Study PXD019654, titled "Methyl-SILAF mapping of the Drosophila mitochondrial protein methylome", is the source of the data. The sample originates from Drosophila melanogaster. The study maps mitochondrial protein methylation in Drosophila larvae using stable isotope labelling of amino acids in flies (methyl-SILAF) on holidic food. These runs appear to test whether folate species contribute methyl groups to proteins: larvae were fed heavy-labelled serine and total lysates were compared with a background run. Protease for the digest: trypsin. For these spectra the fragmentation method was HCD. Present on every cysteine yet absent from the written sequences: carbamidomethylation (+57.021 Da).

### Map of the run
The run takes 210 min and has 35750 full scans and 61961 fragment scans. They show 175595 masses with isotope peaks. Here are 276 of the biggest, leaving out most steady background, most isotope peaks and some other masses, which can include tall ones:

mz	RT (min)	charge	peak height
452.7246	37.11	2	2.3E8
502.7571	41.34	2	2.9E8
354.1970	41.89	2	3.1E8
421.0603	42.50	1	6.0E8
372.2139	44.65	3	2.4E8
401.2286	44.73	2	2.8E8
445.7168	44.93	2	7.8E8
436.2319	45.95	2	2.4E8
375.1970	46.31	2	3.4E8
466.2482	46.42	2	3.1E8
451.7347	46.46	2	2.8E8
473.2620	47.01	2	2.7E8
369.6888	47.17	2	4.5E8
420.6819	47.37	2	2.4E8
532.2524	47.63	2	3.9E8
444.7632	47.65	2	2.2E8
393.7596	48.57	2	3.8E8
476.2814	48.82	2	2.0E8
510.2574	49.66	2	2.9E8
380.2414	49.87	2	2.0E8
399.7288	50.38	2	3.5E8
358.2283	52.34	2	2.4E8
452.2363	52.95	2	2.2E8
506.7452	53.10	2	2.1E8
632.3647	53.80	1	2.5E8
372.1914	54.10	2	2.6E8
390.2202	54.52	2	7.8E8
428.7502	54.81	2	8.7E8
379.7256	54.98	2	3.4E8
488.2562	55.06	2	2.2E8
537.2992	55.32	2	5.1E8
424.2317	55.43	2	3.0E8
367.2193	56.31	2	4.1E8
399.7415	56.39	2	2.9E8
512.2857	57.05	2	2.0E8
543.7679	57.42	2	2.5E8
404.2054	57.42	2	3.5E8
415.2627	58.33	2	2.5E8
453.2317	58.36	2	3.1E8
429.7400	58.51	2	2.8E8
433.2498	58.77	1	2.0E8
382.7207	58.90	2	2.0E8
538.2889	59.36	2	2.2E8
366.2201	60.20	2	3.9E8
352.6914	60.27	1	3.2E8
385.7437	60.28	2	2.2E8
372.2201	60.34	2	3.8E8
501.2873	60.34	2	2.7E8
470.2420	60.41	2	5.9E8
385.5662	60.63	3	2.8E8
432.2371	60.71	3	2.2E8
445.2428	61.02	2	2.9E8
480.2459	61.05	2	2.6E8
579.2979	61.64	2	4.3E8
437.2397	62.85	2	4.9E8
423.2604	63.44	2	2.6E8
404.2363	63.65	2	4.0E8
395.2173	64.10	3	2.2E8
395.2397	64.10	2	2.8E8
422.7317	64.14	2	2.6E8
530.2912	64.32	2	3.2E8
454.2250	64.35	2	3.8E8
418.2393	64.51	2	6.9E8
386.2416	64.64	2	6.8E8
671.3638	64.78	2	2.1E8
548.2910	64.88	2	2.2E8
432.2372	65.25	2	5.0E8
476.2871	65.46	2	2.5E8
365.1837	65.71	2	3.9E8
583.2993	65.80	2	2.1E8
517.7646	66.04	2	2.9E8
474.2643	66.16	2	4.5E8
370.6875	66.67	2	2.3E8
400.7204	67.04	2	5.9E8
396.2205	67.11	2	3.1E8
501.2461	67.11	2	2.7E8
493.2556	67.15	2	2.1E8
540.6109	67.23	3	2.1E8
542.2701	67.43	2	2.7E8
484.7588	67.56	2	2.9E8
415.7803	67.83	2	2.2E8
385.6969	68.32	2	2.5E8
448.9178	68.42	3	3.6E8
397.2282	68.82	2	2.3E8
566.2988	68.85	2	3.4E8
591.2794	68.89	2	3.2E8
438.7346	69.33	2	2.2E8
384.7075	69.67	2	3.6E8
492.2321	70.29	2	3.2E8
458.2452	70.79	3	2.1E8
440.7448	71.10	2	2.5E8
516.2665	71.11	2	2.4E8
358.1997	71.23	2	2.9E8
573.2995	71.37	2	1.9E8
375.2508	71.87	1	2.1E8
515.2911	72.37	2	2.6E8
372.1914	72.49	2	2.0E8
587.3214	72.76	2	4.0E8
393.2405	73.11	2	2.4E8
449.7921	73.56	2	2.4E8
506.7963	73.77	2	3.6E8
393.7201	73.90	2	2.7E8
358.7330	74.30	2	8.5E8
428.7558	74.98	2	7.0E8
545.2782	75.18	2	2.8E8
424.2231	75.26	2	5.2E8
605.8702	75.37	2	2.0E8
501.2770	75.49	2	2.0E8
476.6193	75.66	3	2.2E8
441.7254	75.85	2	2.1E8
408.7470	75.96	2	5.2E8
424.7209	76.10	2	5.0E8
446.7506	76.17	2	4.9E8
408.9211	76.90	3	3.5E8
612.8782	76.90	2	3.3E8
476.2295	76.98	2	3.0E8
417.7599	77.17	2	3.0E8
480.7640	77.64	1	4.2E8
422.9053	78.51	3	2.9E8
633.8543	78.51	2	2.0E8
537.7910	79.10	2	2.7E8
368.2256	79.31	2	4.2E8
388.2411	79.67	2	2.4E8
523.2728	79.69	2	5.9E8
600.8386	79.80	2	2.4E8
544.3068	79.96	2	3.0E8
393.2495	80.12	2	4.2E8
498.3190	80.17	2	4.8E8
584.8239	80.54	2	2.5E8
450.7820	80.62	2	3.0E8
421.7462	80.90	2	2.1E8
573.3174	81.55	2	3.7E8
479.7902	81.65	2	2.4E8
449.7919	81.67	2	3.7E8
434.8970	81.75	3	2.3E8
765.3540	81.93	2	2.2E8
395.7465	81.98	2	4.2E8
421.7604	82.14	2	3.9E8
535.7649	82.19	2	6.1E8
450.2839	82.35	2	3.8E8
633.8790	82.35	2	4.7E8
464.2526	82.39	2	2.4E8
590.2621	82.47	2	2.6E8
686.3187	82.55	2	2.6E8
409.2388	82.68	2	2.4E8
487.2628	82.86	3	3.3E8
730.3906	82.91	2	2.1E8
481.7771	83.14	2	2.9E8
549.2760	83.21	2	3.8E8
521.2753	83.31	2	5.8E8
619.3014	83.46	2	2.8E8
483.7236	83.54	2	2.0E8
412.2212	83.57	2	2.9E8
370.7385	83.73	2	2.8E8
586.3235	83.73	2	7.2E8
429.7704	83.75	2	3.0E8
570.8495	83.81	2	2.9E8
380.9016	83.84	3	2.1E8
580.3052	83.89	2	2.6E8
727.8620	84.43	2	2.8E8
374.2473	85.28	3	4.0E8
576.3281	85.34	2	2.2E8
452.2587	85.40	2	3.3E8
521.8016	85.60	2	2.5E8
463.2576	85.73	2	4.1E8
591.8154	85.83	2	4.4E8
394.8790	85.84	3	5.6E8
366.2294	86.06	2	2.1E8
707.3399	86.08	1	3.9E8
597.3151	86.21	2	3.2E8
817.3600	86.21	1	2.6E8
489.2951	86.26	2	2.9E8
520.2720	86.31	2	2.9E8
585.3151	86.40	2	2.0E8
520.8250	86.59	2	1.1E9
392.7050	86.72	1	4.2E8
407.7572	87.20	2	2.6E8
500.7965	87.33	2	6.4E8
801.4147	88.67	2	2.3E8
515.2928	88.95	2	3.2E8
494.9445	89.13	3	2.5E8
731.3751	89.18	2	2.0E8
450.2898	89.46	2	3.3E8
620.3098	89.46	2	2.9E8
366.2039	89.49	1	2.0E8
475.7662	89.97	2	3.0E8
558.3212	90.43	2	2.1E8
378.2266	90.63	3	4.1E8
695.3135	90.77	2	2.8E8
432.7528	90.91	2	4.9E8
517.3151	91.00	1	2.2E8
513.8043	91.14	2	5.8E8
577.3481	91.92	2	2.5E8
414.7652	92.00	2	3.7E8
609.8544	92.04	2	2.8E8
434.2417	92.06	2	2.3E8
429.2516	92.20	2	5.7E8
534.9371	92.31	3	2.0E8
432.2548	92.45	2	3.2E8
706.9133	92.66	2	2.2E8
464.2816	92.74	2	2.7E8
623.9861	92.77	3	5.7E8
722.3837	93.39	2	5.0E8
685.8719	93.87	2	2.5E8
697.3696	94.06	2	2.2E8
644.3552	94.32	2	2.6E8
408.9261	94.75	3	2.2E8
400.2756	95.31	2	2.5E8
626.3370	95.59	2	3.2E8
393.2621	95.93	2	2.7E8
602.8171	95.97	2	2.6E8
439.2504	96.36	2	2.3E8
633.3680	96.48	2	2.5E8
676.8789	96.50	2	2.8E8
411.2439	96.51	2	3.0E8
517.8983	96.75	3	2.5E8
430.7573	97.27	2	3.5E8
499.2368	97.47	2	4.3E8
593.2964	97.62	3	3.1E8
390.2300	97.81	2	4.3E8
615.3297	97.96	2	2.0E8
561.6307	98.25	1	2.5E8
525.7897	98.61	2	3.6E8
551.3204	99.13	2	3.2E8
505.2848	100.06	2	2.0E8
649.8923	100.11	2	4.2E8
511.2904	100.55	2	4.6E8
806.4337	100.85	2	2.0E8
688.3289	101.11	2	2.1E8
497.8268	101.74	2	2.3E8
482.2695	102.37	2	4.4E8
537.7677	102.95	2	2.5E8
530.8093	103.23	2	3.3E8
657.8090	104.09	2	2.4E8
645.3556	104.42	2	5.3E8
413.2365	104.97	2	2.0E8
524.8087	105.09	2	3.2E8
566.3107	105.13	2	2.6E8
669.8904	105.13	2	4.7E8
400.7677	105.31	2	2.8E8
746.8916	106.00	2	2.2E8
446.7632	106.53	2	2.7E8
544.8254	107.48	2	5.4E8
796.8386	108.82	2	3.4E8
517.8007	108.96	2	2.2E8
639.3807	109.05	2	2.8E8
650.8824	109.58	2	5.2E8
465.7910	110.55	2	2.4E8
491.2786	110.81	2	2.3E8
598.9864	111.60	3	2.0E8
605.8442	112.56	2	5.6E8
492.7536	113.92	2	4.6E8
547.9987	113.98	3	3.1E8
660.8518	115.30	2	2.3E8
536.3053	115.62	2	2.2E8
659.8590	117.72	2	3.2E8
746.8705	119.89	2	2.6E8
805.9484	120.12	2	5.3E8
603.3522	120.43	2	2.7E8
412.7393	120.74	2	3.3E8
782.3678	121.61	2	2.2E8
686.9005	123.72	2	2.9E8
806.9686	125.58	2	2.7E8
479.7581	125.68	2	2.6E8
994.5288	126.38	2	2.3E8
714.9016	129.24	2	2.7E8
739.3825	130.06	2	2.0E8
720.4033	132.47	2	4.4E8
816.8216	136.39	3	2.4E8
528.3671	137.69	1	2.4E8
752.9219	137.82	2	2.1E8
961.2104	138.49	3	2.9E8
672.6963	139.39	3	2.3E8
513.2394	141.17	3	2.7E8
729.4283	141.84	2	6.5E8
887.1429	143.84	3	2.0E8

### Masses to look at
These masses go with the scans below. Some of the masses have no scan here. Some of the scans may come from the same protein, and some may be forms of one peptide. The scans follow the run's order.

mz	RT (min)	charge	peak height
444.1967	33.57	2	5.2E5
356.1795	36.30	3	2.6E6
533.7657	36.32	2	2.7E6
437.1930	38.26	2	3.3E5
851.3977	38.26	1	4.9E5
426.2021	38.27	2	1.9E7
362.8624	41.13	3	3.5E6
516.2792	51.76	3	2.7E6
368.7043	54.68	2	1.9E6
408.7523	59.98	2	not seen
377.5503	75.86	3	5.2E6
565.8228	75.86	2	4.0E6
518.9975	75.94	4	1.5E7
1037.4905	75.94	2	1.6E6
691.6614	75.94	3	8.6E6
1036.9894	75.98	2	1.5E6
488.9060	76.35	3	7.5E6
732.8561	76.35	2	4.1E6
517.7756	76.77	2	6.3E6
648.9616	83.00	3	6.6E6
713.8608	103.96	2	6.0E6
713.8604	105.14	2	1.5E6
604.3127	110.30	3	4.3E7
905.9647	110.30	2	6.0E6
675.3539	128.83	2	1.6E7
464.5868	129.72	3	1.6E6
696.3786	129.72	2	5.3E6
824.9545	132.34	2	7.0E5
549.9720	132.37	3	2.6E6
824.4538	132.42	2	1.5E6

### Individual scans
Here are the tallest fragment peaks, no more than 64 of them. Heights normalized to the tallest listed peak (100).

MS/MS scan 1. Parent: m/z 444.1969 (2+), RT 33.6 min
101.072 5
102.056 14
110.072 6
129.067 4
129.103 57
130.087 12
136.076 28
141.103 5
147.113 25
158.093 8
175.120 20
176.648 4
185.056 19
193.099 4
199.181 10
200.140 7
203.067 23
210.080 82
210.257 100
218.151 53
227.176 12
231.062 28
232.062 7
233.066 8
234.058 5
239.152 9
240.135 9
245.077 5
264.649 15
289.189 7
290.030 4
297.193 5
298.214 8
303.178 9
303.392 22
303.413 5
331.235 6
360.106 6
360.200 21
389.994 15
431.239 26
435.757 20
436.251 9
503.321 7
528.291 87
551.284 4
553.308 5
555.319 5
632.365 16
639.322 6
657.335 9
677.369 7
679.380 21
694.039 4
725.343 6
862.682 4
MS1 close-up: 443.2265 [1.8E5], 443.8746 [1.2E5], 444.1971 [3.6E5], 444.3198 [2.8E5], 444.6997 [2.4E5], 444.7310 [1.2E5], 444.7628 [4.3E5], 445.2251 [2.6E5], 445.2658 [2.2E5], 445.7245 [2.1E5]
Assigned peaks:
m/z 102.056: imm E
m/z 158.093: y1-NH3
m/z 175.120: y1
m/z 203.067: a2
m/z 231.062: b2
m/z 264.649: y6 2+
m/z 303.178: y3
m/z 360.106: b3
m/z 360.200: y4
m/z 431.239: y5
m/z 528.291: y6
m/z 639.322: y7-H2O
m/z 657.335: y7
Peptide matches:
#1 DDEPAGGAR [99%]

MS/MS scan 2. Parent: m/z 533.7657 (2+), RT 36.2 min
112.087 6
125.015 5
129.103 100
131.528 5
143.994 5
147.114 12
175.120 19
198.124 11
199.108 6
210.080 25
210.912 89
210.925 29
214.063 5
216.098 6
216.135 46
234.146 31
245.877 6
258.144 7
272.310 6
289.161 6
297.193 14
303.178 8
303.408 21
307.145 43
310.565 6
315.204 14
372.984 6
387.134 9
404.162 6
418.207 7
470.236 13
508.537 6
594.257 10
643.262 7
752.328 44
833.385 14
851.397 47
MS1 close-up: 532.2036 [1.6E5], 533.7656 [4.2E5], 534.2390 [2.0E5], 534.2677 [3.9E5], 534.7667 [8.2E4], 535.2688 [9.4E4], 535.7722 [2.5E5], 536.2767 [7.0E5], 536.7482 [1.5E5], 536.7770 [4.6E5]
Assigned peaks:
m/z 129.103: y1-H2O
m/z 147.114: y1
m/z 198.124: b2-H2O
m/z 199.108: b2-NH3
m/z 216.098: GTG internal
m/z 216.135: b2
m/z 234.146: y2
m/z 258.144: VGT internal
m/z 297.193: b3-H2O
m/z 315.204: b3
m/z 594.257: y6
m/z 752.328: y8
m/z 833.385: b9
m/z 851.397: y9
Peptide matches:
#1 SKVGTGGMDSK [99%]

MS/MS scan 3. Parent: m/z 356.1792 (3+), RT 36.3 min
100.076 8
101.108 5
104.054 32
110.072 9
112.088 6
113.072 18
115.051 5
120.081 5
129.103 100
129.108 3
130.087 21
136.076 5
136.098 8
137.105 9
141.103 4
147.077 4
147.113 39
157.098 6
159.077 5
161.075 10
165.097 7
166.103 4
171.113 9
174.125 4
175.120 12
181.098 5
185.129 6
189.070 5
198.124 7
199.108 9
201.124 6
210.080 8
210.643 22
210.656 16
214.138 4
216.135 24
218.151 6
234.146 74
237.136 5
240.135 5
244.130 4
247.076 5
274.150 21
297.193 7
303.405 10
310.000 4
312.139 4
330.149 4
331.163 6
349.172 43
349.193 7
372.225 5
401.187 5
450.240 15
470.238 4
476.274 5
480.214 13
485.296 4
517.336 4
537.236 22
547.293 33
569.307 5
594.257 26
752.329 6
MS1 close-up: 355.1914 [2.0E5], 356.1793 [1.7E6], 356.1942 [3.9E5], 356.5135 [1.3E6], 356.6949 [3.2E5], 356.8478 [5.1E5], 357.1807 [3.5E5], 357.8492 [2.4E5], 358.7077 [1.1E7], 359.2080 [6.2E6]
The same neutral mass as scan 2, at another charge and at about the same time. Shared peaks include scan 2's b2, y1, y2, y6 and y8.
Assigned peaks:
m/z 101.108: imm K
m/z 104.054: imm M
m/z 115.051: GG internal
m/z 129.103: y1-H2O
m/z 130.087: y1-NH3
m/z 147.113: y1
m/z 157.098: VG internal
m/z 159.077: GT internal
m/z 161.075: GM-CO internal
m/z 189.070: GM internal
m/z 198.124: b2-H2O
m/z 199.108: b2-NH3
m/z 216.135: b2
m/z 234.146: y2
m/z 247.076: MD internal
m/z 297.193: b3-H2O
m/z 331.163: y3-H2O
m/z 349.172: y3
m/z 372.225: b4
m/z 480.214: y4
m/z 537.236: y5
m/z 569.307: b7-H2O
m/z 594.257: y6
m/z 752.329: y8
Peptide matches:
#1 SKVGTGGMDSK [99%]

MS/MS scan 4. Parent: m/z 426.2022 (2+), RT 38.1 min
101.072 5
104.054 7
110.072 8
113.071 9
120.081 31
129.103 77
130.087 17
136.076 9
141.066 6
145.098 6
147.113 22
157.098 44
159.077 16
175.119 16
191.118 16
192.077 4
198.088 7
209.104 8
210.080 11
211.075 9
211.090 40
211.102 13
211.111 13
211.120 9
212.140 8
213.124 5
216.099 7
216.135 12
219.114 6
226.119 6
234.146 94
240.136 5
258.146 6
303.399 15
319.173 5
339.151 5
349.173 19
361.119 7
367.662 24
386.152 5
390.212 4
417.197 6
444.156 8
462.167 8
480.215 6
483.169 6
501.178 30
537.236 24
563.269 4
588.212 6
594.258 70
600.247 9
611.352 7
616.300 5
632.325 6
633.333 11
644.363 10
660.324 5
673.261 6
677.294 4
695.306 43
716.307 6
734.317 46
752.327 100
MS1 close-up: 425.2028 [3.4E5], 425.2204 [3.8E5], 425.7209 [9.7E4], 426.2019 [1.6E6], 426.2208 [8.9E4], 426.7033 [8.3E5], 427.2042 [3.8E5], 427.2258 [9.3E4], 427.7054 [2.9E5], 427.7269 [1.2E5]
Against scan 3, this peptide measures about 215.13 Da lighter. The peaks in common include that scan's y1, y2, y3, y4, y5, y6 and y8. Shifted by that mass: that scan's b4 to 157.098 (b2 here).
Assigned peaks:
m/z 104.054: imm M
m/z 129.103: a2
m/z 130.087: y1-NH3
m/z 141.066: GT-H2O internal
m/z 147.113: y1
m/z 157.098: b2
m/z 159.077: GT internal
m/z 198.088: GTG-H2O internal
m/z 216.099: GTG internal
m/z 216.135: y2-H2O
m/z 234.146: y2
m/z 240.136: b3-H2O
m/z 258.146: b3
m/z 339.151: y7-H2O 2+
m/z 349.173: y3
m/z 361.119: GGMD internal
m/z 367.662: y8-H2O 2+
m/z 417.197: prec-H2O 2+
m/z 480.215: y4
m/z 537.236: y5
m/z 594.258: y6
m/z 600.247: b7-H2O
m/z 677.294: y7-H2O
m/z 695.306: y7
m/z 734.317: y8-H2O
m/z 752.327: y8
Peptide matches:
#1 VGTGGMDSK [99%]

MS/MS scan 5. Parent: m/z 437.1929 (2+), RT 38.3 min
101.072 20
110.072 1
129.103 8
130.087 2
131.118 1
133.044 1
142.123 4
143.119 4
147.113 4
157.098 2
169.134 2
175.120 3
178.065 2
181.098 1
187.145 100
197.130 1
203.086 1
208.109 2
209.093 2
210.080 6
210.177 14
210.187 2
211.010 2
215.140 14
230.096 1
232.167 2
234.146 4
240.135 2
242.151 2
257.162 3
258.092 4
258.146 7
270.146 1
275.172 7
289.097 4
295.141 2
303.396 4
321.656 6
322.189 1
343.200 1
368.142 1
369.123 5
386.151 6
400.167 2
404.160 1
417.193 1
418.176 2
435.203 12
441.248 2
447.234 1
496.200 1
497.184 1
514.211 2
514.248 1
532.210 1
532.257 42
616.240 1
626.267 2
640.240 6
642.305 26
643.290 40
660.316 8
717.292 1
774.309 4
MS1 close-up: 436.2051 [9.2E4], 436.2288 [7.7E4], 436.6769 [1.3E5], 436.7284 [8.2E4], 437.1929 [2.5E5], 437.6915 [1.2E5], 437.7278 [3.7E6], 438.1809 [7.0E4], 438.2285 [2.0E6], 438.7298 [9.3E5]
Assigned peaks:
m/z 129.103: a2
m/z 130.087: y1-NH3
m/z 147.113: y1
m/z 157.098: b2
m/z 234.146: y2
m/z 240.135: b3-H2O
m/z 258.146: b3
m/z 616.240: y6
m/z 640.240: b7
m/z 717.292: y7
m/z 774.309: y8
Peptide matches:
#1 VGTGGMDSK with a sodium ion in place of a proton (+21.982 Da); the site is not settled [40%]

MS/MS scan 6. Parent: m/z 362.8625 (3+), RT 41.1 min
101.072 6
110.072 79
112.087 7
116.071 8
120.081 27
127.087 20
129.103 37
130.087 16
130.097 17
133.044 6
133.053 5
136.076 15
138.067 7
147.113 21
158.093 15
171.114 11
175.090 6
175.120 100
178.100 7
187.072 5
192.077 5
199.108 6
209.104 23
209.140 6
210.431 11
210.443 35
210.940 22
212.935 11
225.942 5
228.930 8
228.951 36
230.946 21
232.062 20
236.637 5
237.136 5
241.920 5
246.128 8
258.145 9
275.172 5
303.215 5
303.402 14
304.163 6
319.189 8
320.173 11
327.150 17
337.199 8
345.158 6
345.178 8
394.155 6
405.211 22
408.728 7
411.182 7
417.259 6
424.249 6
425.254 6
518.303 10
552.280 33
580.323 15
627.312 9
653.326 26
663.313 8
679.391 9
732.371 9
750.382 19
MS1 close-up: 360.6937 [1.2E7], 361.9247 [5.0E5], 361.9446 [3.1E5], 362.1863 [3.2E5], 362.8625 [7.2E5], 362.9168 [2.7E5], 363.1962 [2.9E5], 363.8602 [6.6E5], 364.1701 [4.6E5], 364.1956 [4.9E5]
Assigned peaks:
m/z 110.072: imm H
m/z 112.087: imm R-NH3
m/z 120.081: imm F
m/z 158.093: y1-NH3
m/z 175.120: y1
m/z 304.163: y2
m/z 319.189: b3-H2O
m/z 320.173: b3-NH3
m/z 337.199: b3
m/z 405.211: y3
m/z 552.280: y4
m/z 653.326: y5
m/z 732.371: y6-H2O
m/z 750.382: y6
Peptide matches:
#1 KAHPTFTER [99%]

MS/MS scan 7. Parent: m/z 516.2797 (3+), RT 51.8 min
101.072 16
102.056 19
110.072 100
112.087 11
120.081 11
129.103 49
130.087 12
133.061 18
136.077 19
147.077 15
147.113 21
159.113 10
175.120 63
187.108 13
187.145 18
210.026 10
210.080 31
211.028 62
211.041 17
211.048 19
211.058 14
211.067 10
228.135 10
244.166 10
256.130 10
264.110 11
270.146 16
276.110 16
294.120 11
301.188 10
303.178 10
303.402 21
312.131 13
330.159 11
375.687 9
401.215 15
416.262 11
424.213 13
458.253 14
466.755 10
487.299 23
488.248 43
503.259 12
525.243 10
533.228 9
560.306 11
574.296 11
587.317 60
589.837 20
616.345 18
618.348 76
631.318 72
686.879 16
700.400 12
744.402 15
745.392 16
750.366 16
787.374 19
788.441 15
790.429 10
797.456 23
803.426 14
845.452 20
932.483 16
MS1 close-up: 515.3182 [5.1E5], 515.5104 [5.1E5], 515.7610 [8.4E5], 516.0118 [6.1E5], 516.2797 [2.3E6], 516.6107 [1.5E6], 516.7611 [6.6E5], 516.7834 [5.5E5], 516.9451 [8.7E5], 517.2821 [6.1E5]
Assigned peaks:
m/z 101.072: imm Q
m/z 102.056: imm E
m/z 110.072: imm H
m/z 112.087: imm R-NH3
m/z 147.077: a2
m/z 175.120: y1
m/z 294.120: b3-H2O
m/z 312.131: b3
m/z 375.687: b7 2+
m/z 401.215: y3
m/z 424.213: b8 2+
m/z 458.253: y12 3+
m/z 488.248: y4
m/z 587.317: y5
m/z 589.837: y10 2+
m/z 618.348: y11 2+
m/z 686.879: y12 2+
m/z 700.400: y6
m/z 750.366: b7
m/z 797.456: y7
Peptide matches:
#1 SSHGPRQPLVSPER [99%]

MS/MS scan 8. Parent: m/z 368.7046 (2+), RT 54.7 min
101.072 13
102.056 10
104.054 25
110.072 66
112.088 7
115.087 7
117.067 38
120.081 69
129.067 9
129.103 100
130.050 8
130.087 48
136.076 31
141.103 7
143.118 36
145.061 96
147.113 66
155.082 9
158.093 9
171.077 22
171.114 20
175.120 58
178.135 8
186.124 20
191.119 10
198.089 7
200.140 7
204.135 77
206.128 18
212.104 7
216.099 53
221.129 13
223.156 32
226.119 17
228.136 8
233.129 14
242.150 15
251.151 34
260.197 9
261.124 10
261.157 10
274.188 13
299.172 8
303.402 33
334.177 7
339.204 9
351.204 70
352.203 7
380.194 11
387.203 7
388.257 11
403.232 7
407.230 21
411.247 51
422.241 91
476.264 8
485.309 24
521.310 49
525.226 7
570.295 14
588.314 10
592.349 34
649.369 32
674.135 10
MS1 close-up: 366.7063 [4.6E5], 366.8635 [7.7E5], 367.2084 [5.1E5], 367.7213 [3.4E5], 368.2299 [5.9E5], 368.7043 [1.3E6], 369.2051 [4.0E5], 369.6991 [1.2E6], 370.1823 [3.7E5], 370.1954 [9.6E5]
Assigned peaks:
m/z 101.072: GA-CO internal
m/z 117.067: a2
m/z 120.081: imm F
m/z 129.067: GA internal
m/z 129.103: y1-H2O
m/z 130.087: y1-NH3
m/z 143.118: AV-CO internal
m/z 145.061: b2
m/z 147.113: y1
m/z 171.114: AV internal
m/z 186.124: y2-H2O
m/z 198.089: b3-H2O
m/z 204.135: y2
m/z 216.099: b3
m/z 228.136: GAV internal
m/z 242.150: AVA internal
m/z 261.157: y5 2+
m/z 299.172: GAVA internal
m/z 334.177: y3-NH3
m/z 351.204: y3
m/z 422.241: y4
m/z 521.310: y5
m/z 592.349: y6
m/z 649.369: y7
Peptide matches:
#1 SGAVAFGK [99%]

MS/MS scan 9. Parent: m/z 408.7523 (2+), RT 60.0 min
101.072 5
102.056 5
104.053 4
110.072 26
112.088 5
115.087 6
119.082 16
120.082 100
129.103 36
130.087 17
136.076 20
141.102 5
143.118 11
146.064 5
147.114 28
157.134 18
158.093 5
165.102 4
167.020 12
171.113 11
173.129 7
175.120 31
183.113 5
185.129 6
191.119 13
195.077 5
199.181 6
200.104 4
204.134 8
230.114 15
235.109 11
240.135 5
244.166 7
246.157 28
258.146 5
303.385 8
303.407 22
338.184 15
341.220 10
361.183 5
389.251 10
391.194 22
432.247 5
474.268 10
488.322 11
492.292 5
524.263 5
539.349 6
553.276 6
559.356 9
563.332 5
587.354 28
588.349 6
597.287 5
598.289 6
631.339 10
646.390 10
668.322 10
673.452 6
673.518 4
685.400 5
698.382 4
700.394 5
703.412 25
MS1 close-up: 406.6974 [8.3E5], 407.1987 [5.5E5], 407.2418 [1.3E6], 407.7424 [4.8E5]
Assigned peaks:
m/z 112.088: imm R-NH3
m/z 143.118: a2
m/z 158.093: y1-NH3
m/z 171.113: b2
m/z 175.120: y1
m/z 240.135: b3-H2O
m/z 258.146: b3
m/z 389.251: y3
m/z 488.322: y4
m/z 559.356: y5
m/z 646.390: y6
m/z 685.400: y7-H2O
m/z 703.412: y7
Peptide matches:
#1 LGSAVITR [99%]

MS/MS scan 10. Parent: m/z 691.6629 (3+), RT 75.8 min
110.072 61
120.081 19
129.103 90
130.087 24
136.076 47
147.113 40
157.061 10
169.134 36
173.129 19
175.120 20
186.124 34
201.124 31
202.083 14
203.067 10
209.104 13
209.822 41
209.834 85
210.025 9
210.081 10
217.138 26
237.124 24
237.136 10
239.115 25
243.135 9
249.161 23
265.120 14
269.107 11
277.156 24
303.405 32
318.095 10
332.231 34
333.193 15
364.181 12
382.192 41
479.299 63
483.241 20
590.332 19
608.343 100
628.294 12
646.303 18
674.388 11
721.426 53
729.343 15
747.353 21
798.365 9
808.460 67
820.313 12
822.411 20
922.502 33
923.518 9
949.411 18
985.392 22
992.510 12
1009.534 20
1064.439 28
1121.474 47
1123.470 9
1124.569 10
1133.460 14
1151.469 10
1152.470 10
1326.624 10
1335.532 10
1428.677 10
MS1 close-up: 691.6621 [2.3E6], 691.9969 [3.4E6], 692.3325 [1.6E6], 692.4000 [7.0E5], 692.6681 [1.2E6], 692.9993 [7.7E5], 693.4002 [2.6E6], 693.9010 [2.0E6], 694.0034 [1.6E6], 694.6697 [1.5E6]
Assigned peaks:
m/z 110.072: imm H
m/z 120.081: imm F
m/z 129.103: y1-H2O
m/z 130.087: y1-NH3
m/z 136.076: imm Y
m/z 147.113: y1
m/z 173.129: SI-CO internal
m/z 186.124: GK internal
m/z 201.124: SI internal
m/z 202.083: SN internal
m/z 203.067: SD internal
m/z 217.138: a2
m/z 237.124: TY-CO internal
m/z 239.115: HT internal
m/z 243.135: IE internal
m/z 265.120: TY internal
m/z 269.107: MH internal
m/z 318.095: SDD internal
m/z 332.231: y3
m/z 333.193: FGK internal
m/z 364.181: b3-H2O
m/z 382.192: b3
m/z 479.299: y4
m/z 483.241: b4
m/z 590.332: y5-H2O
m/z 608.343: y5
m/z 628.294: b5-H2O
m/z 646.303: b5
m/z 721.426: y6
m/z 729.343: b6-H2O
m/z 747.353: b6
m/z 808.460: y7
m/z 922.502: y8
m/z 949.411: b8
m/z 992.510: y9-NH3
m/z 1009.534: y9
m/z 1064.439: b9
m/z 1123.470: a10
m/z 1124.569: y10
m/z 1133.460: b10-H2O
m/z 1151.469: b10
m/z 1152.470: b10 iso1
m/z 1326.624: y12
m/z 1335.532: b12-NH3
Peptide matches:
#1 LMHTYTSDDSNSIEFGKK [99%]

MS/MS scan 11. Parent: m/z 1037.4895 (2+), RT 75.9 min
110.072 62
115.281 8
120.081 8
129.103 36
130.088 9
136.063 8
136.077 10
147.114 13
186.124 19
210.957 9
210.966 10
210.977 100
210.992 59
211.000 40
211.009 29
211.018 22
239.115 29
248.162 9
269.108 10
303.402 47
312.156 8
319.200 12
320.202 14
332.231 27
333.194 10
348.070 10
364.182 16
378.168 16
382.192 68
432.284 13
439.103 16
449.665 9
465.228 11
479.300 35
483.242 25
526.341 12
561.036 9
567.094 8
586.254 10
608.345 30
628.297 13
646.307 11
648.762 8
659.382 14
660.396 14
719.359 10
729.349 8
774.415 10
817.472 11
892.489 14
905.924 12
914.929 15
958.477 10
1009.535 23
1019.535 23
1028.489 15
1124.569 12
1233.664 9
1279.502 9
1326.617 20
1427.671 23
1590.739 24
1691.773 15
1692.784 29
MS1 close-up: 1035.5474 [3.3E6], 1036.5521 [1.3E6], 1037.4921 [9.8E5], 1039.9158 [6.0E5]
Assigned peaks:
m/z 110.072: imm H
m/z 120.081: imm F
m/z 129.103: y1-H2O
m/z 130.088: y1-NH3
m/z 136.077: imm Y
m/z 147.114: y1
m/z 186.124: GK internal
m/z 239.115: HT internal
m/z 269.108: MH internal
m/z 332.231: y3
m/z 333.194: FGK internal
m/z 364.182: b3-H2O
m/z 382.192: b3
m/z 465.228: b4-H2O
m/z 479.300: y4
m/z 483.242: b4
m/z 608.345: y5
m/z 628.297: b5-H2O
m/z 646.307: b5
m/z 729.349: b6-H2O
m/z 905.924: y16-H2O 2+
m/z 914.929: y16 2+
m/z 1009.535: y9
m/z 1028.489: prec-NH3 2+
m/z 1124.569: y10
m/z 1326.617: y12
m/z 1427.671: y13
m/z 1590.739: y14
m/z 1691.773: y15
m/z 1692.784: y15 iso1
Peptide matches:
#1 LMHTYTSDDSNSIEFGKK with an M+1 precursor [99%]

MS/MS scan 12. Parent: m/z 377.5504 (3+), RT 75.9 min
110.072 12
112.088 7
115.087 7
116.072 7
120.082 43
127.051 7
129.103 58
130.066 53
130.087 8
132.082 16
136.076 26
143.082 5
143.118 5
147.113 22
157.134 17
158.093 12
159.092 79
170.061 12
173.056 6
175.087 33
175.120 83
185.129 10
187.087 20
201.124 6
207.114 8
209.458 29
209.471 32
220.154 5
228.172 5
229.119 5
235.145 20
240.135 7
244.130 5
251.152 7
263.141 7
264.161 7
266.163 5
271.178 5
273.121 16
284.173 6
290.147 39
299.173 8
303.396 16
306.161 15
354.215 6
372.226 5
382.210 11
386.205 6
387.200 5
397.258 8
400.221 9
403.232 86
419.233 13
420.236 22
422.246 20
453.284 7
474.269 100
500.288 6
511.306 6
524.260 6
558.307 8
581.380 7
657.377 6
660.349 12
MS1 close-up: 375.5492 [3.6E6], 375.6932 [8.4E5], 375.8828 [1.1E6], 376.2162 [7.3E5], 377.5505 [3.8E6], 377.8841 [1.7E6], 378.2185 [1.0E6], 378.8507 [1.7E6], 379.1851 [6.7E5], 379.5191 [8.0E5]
Assigned peaks:
m/z 112.088: imm R-NH3
m/z 158.093: y1-NH3
m/z 159.092: imm W
m/z 175.120: y1
m/z 228.172: b2
m/z 244.130: AAT internal
m/z 271.178: KAA internal
m/z 273.121: y2-NH3
m/z 290.147: y2
m/z 372.226: KAAT internal
m/z 386.205: y3-NH3
m/z 403.232: y3
m/z 453.284: b5-H2O
m/z 474.269: y4
m/z 657.377: b6
m/z 660.349: y5
Peptide matches:
#1 VKAATWALDR [98%]

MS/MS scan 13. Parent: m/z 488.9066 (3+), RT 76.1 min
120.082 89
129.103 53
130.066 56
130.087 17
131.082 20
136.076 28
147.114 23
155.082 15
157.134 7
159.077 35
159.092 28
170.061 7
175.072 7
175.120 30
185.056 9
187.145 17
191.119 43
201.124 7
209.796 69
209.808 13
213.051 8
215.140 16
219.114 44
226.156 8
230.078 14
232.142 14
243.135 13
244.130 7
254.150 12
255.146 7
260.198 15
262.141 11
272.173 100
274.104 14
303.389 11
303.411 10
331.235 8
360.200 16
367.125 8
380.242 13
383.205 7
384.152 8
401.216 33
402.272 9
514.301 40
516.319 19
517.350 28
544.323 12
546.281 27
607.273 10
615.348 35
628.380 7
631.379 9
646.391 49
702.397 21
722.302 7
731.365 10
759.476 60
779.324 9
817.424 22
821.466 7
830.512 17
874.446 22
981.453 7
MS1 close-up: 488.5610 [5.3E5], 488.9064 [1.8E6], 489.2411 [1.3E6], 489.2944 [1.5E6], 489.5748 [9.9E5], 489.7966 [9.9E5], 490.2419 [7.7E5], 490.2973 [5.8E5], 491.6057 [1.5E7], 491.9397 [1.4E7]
Assigned peaks:
m/z 120.082: imm F
m/z 175.072: a2
m/z 175.120: y1
m/z 185.056: b2-H2O
m/z 255.146: y2-NH3
m/z 272.173: y2
m/z 383.205: y3-H2O
m/z 401.216: y3
m/z 514.301: y4
m/z 607.273: b5
m/z 615.348: y5
m/z 722.302: b6
m/z 779.324: b7
Peptide matches:
#1 DSKEFDGATLEPR [99%]
Another precursor seems to contribute: FALETIRK [z=2] - y1 147.114, b2 219.114, y4 517.350, y5 646.391, y6 759.476, y7 830.512

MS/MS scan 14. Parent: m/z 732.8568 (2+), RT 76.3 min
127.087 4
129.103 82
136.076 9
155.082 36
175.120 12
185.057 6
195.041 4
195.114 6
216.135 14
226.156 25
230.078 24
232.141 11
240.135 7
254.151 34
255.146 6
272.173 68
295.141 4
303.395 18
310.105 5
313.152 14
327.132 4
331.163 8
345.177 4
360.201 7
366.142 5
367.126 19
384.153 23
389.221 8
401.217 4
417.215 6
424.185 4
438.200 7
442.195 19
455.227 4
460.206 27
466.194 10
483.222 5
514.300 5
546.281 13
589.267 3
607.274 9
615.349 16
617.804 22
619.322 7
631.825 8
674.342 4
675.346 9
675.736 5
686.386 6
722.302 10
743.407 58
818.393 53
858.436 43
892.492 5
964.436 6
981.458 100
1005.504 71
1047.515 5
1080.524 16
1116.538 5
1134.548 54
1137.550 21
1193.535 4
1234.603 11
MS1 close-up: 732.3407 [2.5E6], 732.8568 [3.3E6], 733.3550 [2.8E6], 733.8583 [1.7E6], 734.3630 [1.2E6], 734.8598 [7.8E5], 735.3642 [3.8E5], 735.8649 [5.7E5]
The same neutral mass as scan 13, at another charge and at about the same time. Recurring here: scan 13's b5, b6, y1, y2, y3, y4 and y5.
Assigned peaks:
m/z 175.120: y1
m/z 185.057: b2-H2O
m/z 216.135: SK internal
m/z 255.146: y2-NH3
m/z 272.173: y2
m/z 313.152: b3-H2O
m/z 331.163: b3
m/z 345.177: SKE internal
m/z 401.217: y3
m/z 442.195: b4-H2O
m/z 460.206: b4
m/z 514.300: y4
m/z 589.267: b5-H2O
m/z 607.274: b5
m/z 615.349: y5
m/z 631.825: y11 2+
m/z 675.346: y12 2+
m/z 686.386: y6
m/z 722.302: b6
m/z 743.407: y7
m/z 858.436: y8
m/z 1005.504: y9
m/z 1116.538: y10-H2O
m/z 1134.548: y10
m/z 1193.535: b11
Peptide matches:
#1 DSKEFDGATLEPR [99%]
Another precursor seems to contribute: DNPGVYSGQWQGR [z=2] - b2 230.078, y2 232.141, b3 327.132, y3 360.201, b4 384.153, b5 483.222, y4 546.281, y5 674.342, y7 818.393, y8 981.458, y9 1080.524, y10 1137.550, y11 1234.603

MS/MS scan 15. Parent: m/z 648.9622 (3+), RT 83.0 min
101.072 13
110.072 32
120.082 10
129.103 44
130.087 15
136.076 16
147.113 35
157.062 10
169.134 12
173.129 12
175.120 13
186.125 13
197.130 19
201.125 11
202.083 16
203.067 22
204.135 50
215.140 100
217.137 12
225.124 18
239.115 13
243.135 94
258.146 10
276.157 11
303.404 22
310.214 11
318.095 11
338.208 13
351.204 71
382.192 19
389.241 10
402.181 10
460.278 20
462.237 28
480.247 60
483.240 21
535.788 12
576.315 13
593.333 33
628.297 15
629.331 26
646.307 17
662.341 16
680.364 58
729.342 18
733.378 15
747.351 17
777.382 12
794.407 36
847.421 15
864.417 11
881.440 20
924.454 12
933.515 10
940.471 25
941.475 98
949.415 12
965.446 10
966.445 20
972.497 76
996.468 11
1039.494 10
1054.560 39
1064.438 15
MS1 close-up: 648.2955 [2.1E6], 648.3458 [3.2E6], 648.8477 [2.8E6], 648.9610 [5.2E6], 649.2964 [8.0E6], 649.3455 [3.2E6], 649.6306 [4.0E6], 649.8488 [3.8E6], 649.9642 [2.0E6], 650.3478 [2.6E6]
Relative to scan 10, the neutral mass is about 128.10 Da lighter. The peaks in common include that scan's b3, b4, b5, b6, b8, b9 and y1. Shifted by that mass: that scan's y3 to 204.135 (y2 here), y4 to 351.204 (y3 here), y5 to 480.247 (y4 here), y6 to 593.333 (y5 here), y7 to 680.364 (y6 here).
Assigned peaks:
m/z 110.072: imm H
m/z 120.082: imm F
m/z 129.103: y1-H2O
m/z 130.087: y1-NH3
m/z 136.076: imm Y
m/z 147.113: y1
m/z 173.129: SI-CO internal
m/z 186.125: y2-H2O
m/z 201.125: SI internal
m/z 202.083: SN internal
m/z 203.067: SD internal
m/z 204.135: y2
m/z 215.140: IE-CO internal
m/z 217.137: a2
m/z 225.124: IE-H2O internal
m/z 239.115: HT internal
m/z 243.135: IE internal
m/z 318.095: SDD internal
m/z 351.204: y3
m/z 382.192: b3
m/z 402.181: HTY internal
m/z 462.237: y4-H2O
m/z 480.247: y4
m/z 483.240: b4
m/z 593.333: y5
m/z 628.297: b5-H2O
m/z 646.307: b5
m/z 680.364: y6
m/z 729.342: b6-H2O
m/z 747.351: b6
m/z 777.382: y7-NH3
m/z 794.407: y7
m/z 864.417: y8-NH3
m/z 881.440: y8
m/z 949.415: b8
m/z 996.468: y9
m/z 1064.438: b9
Peptide matches:
#1 LMHTYTSDDSNSIEFGK [99%]

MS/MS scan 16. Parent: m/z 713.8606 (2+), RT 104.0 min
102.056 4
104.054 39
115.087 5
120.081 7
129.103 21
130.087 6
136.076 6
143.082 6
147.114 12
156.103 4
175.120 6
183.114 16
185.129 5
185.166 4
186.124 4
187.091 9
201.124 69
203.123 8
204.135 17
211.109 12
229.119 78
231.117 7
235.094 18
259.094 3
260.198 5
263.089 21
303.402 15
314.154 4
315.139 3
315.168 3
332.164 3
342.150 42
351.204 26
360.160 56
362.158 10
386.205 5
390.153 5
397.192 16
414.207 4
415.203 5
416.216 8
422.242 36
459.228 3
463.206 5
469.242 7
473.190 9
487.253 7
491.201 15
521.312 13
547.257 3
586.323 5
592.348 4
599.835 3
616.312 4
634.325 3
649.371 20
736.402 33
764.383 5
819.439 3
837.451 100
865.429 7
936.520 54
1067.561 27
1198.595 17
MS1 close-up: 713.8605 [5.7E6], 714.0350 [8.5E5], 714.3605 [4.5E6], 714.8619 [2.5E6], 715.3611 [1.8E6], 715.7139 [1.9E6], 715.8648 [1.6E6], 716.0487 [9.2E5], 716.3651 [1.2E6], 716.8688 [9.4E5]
Relative to scan 8, the neutral mass is about 690.31 Da heavier. Shared peaks include scan 8's y1, y2, y3, y4, y5, y6 and y7.
Assigned peaks:
m/z 102.056: a1
m/z 104.054: imm M
m/z 120.081: imm F
m/z 129.103: y1-H2O
m/z 130.087: y1-NH3
m/z 147.114: y1
m/z 186.124: y2-H2O
m/z 201.124: a2
m/z 203.123: VM-CO internal
m/z 204.135: y2
m/z 211.109: b2-H2O
m/z 229.119: b2
m/z 231.117: VM internal
m/z 235.094: MM-CO internal
m/z 263.089: MM internal
m/z 315.168: SGAV internal
m/z 332.164: a3
m/z 342.150: b3-H2O
m/z 351.204: y3
m/z 360.160: b3
m/z 362.158: VMM internal
m/z 422.242: y4
m/z 463.206: a4
m/z 473.190: b4-H2O
m/z 491.201: b4
m/z 521.312: y5
m/z 592.348: y6
m/z 649.371: y7
m/z 736.402: y8
m/z 819.439: y9-H2O
m/z 837.451: y9
m/z 936.520: y10
m/z 1067.561: y11
m/z 1198.595: y12
Peptide matches:
#1 EVMMVTSGAVAFGK [99%]

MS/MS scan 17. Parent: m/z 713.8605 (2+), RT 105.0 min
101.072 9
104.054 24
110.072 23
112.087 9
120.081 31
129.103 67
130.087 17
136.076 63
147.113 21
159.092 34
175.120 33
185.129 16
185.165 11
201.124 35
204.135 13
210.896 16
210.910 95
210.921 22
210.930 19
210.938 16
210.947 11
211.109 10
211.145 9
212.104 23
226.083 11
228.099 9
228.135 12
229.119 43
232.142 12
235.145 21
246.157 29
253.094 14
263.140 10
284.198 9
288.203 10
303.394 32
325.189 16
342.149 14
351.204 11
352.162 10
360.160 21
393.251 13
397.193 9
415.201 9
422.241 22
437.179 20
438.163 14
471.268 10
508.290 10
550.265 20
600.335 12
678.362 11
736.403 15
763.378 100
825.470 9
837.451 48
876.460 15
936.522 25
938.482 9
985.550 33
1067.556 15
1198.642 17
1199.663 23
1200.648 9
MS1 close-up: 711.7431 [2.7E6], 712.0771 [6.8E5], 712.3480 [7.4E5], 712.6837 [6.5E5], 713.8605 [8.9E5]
The same precursor as scan 16. Shared peaks include scan 16's y1, y2, y3, y4, y8, y9, y10 and y11.
Assigned peaks:
m/z 104.054: imm M
m/z 120.081: imm F
m/z 129.103: y1-H2O
m/z 130.087: y1-NH3
m/z 147.113: y1
m/z 201.124: a2
m/z 204.135: y2
m/z 211.109: b2-H2O
m/z 228.135: GAV internal
m/z 229.119: b2
m/z 325.189: y7 2+
m/z 342.149: b3-H2O
m/z 351.204: y3
m/z 360.160: b3
m/z 422.241: y4
m/z 736.403: y8
m/z 837.451: y9
m/z 936.522: y10
m/z 1067.556: y11
Peptide matches:
#1 EVMMVTSGAVAFGK [99%]

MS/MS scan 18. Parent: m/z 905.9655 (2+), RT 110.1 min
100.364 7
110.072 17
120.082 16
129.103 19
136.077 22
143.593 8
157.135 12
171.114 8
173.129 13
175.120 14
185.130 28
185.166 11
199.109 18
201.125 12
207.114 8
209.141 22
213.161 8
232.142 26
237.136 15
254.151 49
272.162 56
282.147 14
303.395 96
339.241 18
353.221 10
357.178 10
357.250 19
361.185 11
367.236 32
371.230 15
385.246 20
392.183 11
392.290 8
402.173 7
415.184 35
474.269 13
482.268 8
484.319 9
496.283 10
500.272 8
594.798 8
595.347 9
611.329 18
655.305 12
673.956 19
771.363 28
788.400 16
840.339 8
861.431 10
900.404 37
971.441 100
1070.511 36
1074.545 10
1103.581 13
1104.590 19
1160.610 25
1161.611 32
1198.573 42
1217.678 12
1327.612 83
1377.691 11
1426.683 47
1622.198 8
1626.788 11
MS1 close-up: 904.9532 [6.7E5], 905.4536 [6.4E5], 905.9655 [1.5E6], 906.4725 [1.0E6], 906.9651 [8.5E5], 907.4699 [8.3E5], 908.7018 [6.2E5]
Assigned peaks:
m/z 110.072: imm H
m/z 157.135: a2
m/z 171.114: VA internal
m/z 173.129: SI-CO internal
m/z 175.120: y1
m/z 185.130: b2
m/z 185.166: IV-CO internal
m/z 201.125: SI internal
m/z 213.161: IV internal
m/z 232.142: y2
m/z 254.151: b3-H2O
m/z 272.162: b3
m/z 357.178: VEQ internal
m/z 357.250: a4
m/z 361.185: y3
m/z 367.236: b4-H2O
m/z 371.230: ASIV internal
m/z 385.246: b4
m/z 474.269: y4
m/z 484.319: b5
m/z 595.347: b6-H2O
m/z 611.329: y5
m/z 655.305: y11-H2O 2+
m/z 771.363: y6
m/z 900.404: y7
m/z 971.441: y8
m/z 1070.511: y9
m/z 1198.573: y10
m/z 1327.612: y11
m/z 1426.683: y12
m/z 1626.788: y14
Peptide matches:
#1 LASIVEQVAECHLEGR [99%]

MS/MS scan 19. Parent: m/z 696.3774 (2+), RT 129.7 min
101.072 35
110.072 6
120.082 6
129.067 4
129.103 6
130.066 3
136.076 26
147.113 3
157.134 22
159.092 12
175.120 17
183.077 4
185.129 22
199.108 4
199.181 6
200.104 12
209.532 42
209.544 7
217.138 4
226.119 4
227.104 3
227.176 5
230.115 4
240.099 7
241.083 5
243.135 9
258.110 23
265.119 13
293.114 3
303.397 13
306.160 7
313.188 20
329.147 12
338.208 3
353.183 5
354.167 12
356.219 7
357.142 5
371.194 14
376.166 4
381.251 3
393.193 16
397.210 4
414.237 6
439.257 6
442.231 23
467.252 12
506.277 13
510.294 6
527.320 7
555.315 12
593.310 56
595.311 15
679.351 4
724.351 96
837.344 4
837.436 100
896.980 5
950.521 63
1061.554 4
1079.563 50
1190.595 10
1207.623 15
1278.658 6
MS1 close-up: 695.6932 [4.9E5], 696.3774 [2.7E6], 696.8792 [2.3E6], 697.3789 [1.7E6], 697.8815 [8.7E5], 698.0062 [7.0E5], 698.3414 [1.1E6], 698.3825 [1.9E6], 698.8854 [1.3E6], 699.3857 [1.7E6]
Assigned peaks:
m/z 101.072: imm Q
m/z 157.134: a2
m/z 175.120: y1
m/z 185.129: b2
m/z 199.181: LL-CO internal
m/z 200.104: AQ internal
m/z 227.176: LL internal
m/z 230.115: QE-CO internal
m/z 240.099: QE-H2O internal
m/z 243.135: EL internal
m/z 258.110: QE internal
m/z 306.160: y2
m/z 313.188: b3
m/z 329.147: AQE internal
m/z 338.208: ELL-H2O internal
m/z 353.183: QEL-H2O internal
m/z 354.167: y6-NH3 2+
m/z 356.219: ELL internal
m/z 371.194: QEL internal
m/z 376.166: y3-NH3
m/z 393.193: y3
m/z 414.237: a4
m/z 442.231: b4
m/z 467.252: y8-NH3 2+
m/z 506.277: y4
m/z 527.320: a5
m/z 555.315: b5
m/z 593.310: y5
m/z 595.311: y10-H2O 2+
m/z 724.351: y6
m/z 837.436: y7
m/z 950.521: y8
m/z 1061.554: y9-H2O
m/z 1079.563: y9
m/z 1190.595: y10-NH3
m/z 1207.623: y10
m/z 1278.658: y11
Peptide matches:
#1 LAQELLMSLSMR [99%]

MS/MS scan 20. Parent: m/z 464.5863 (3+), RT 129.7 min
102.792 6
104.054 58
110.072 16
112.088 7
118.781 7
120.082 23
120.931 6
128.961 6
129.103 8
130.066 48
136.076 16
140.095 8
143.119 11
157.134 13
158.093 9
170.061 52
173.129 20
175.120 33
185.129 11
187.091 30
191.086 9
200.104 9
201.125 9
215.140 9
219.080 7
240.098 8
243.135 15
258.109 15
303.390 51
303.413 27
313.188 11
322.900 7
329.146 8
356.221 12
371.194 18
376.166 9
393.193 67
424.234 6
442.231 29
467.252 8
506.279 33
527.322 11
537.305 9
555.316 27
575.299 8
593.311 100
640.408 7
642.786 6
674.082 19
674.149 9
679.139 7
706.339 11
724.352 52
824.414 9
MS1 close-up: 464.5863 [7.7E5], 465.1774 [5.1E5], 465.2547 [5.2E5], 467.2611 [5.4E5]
Same neutral mass as scan 19, at another charge and at about the same time. Shared peaks include that scan's b3, b4, b5, y1, y3, y4, y5 and y6.
Assigned peaks:
m/z 104.054: imm M
m/z 112.088: imm R-NH3
m/z 157.134: a2
m/z 158.093: y1-NH3
m/z 173.129: SL-CO internal
m/z 175.120: y1
m/z 185.129: b2
m/z 191.086: MS-CO internal
m/z 200.104: AQ internal
m/z 201.125: SL internal
m/z 215.140: EL-CO internal
m/z 219.080: MS internal
m/z 240.098: QE-H2O internal
m/z 243.135: EL internal
m/z 258.109: QE internal
m/z 313.188: b3
m/z 329.146: AQE internal
m/z 356.221: ELL internal
m/z 371.194: QEL internal
m/z 376.166: y3-NH3
m/z 393.193: y3
m/z 442.231: b4
m/z 467.252: y8-NH3 2+
m/z 506.279: y4
m/z 527.322: a5
m/z 537.305: b5-H2O
m/z 555.316: b5
m/z 575.299: y5-H2O
m/z 593.311: y5
m/z 706.339: y6-H2O
m/z 724.352: y6
Peptide matches:
#1 LAQELLMSLSMR [99%]

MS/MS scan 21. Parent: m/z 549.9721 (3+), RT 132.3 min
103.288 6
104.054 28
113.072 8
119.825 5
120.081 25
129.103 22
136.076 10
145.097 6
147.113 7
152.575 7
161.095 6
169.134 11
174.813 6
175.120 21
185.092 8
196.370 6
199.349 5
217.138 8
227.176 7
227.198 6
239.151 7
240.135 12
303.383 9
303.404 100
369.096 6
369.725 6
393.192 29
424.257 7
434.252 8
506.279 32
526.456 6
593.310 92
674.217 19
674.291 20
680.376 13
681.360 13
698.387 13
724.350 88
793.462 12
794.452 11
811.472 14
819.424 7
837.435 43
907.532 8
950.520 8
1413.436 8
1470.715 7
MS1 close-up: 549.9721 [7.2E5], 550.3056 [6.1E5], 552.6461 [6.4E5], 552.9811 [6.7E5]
Against scan 19, the neutral mass is about 256.15 Da heavier. The peaks in common include that scan's y1, y3, y4, y5, y6, y7 and y8. Moved by the same mass: scan 19's b4 to 698.387 (b6 here), b5 to 811.472 (b7 here).
Assigned peaks:
m/z 104.054: imm M
m/z 175.120: y1
m/z 227.176: LL internal
m/z 239.151: b2-H2O
m/z 240.135: b2-NH3
m/z 393.192: y3
m/z 424.257: b4-NH3
m/z 506.279: y4
m/z 593.310: y5
m/z 680.376: b6-H2O
m/z 681.360: b6-NH3
m/z 698.387: b6
m/z 724.350: y6
m/z 793.462: b7-H2O
m/z 794.452: b7-NH3
m/z 811.472: b7
m/z 819.424: y7-H2O
m/z 837.435: y7
m/z 907.532: b8-NH3
m/z 950.520: y8
Peptide matches:
#1 QKLAQELLMSLSMR [99%]

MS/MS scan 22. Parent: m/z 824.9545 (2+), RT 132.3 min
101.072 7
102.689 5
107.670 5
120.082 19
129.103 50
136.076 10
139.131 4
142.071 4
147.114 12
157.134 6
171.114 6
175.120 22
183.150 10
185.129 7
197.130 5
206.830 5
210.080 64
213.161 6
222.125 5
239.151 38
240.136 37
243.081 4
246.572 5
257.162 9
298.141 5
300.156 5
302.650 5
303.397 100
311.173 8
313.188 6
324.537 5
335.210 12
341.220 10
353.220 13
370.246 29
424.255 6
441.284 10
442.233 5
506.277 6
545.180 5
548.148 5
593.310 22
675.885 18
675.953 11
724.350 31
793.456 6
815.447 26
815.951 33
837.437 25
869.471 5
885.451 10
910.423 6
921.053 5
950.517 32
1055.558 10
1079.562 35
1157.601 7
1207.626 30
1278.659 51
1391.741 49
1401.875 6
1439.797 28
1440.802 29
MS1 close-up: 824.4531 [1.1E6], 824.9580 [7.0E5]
Assigned peaks:
m/z 101.072: a1
m/z 157.134: LA-CO internal
m/z 175.120: y1
m/z 185.129: LA internal
m/z 239.151: b2-H2O
m/z 240.136: b2-NH3
m/z 257.162: b2
m/z 313.188: LAQ internal
m/z 353.220: b3-NH3
m/z 370.246: b3
m/z 424.255: b4-NH3
m/z 441.284: b4
m/z 442.233: LAQE internal
m/z 506.277: y4
m/z 593.310: y5
m/z 724.350: y6
m/z 793.456: b7-H2O
m/z 815.447: prec-H2O 2+
m/z 815.951: prec-H2O 2+ iso1
m/z 837.437: y7
m/z 950.517: y8
m/z 1079.562: y9
m/z 1207.626: y10
m/z 1278.659: y11
m/z 1391.741: y12
Peptide matches:
#1 QKLAQELLMSLSMR with an M+1 precursor [99%]

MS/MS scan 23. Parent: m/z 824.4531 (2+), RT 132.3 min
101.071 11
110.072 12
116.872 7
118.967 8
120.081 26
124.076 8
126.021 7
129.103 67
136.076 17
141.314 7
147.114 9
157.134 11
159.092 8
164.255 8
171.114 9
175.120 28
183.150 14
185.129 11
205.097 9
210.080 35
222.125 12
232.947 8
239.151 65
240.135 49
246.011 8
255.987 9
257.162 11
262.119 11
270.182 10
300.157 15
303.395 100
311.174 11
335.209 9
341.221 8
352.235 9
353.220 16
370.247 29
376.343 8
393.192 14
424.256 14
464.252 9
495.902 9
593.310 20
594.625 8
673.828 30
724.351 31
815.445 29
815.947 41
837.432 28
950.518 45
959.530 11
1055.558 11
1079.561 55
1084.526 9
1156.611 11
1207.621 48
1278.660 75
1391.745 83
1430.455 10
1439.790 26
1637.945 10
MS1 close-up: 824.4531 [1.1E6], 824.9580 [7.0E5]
Same neutral mass as scan 21, in a different charge state and at about the same time. Shared peaks include scan 21's y1, y3, y5, y6, y7 and y8.
Assigned peaks:
m/z 101.071: a1
m/z 157.134: LA-CO internal
m/z 175.120: y1
m/z 185.129: LA internal
m/z 239.151: b2-H2O
m/z 240.135: b2-NH3
m/z 257.162: b2
m/z 352.235: b3-H2O
m/z 353.220: b3-NH3
m/z 370.247: b3
m/z 393.192: y3
m/z 424.256: b4-NH3
m/z 593.310: y5
m/z 724.351: y6
m/z 815.445: prec-H2O 2+
m/z 815.947: prec-NH3 2+
m/z 837.432: y7
m/z 950.518: y8
m/z 1079.561: y9
m/z 1207.621: y10
m/z 1278.660: y11
m/z 1391.745: y12
Peptide matches:
#1 QKLAQELLMSLSMR [99%]

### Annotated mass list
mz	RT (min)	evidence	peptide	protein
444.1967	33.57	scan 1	DDEPAGGAR	P5CS
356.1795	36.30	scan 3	SKVGTGGMDSK	P5CS
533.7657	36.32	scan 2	SKVGTGGMDSK	P5CS
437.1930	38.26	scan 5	VGTGGMDSK with a sodium ion in place of a proton (+21.982 Da); the site is not settled (only a guess)	P5CS, if the peptide is right
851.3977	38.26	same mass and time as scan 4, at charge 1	VGTGGMDSK	P5CS
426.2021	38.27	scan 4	VGTGGMDSK	P5CS
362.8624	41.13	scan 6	KAHPTFTER	P5CS
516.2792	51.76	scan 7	SSHGPRQPLVSPER	P5CS
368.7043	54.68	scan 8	SGAVAFGK	P5CS
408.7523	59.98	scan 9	LGSAVITR	P5CS
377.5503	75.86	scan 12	VKAATWALDR	P5CS
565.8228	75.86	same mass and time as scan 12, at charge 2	VKAATWALDR	P5CS
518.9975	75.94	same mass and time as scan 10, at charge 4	LMHTYTSDDSNSIEFGKK	P5CS
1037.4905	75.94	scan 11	LMHTYTSDDSNSIEFGKK with an M+1 precursor	P5CS
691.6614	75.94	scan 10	LMHTYTSDDSNSIEFGKK	P5CS
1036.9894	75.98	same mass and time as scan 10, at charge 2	LMHTYTSDDSNSIEFGKK	P5CS
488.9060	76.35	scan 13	DSKEFDGATLEPR	P5CS
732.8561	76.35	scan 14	DSKEFDGATLEPR	P5CS
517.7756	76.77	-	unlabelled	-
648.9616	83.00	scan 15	LMHTYTSDDSNSIEFGK	P5CS
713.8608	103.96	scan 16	EVMMVTSGAVAFGK	P5CS
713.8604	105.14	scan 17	EVMMVTSGAVAFGK	P5CS
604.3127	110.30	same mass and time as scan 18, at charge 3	LASIVEQVAECHLEGR	P5CS
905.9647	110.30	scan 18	LASIVEQVAECHLEGR	P5CS
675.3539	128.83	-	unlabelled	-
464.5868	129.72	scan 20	LAQELLMSLSMR	P5CS
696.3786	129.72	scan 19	LAQELLMSLSMR	P5CS
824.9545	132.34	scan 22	QKLAQELLMSLSMR with an M+1 precursor	P5CS
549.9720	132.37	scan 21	QKLAQELLMSLSMR	P5CS
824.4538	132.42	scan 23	QKLAQELLMSLSMR	P5CS

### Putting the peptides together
- Scans 1, 2, 3, 4, 6, 7, 8, 9, 10, 11, 12, 13, 14, 15, 16, 17, 18, 19, 20, 21, 22 and 23: 15 peptides of Delta-1-pyrroline-5-carboxylate synthase (P5CS, Q9VNW6). These scans cover residues 25-38, 42-50, 63-70, 81-124, 131-143, 217-225 and 270-308 of its 776 residues. Scan 5 may belong here too.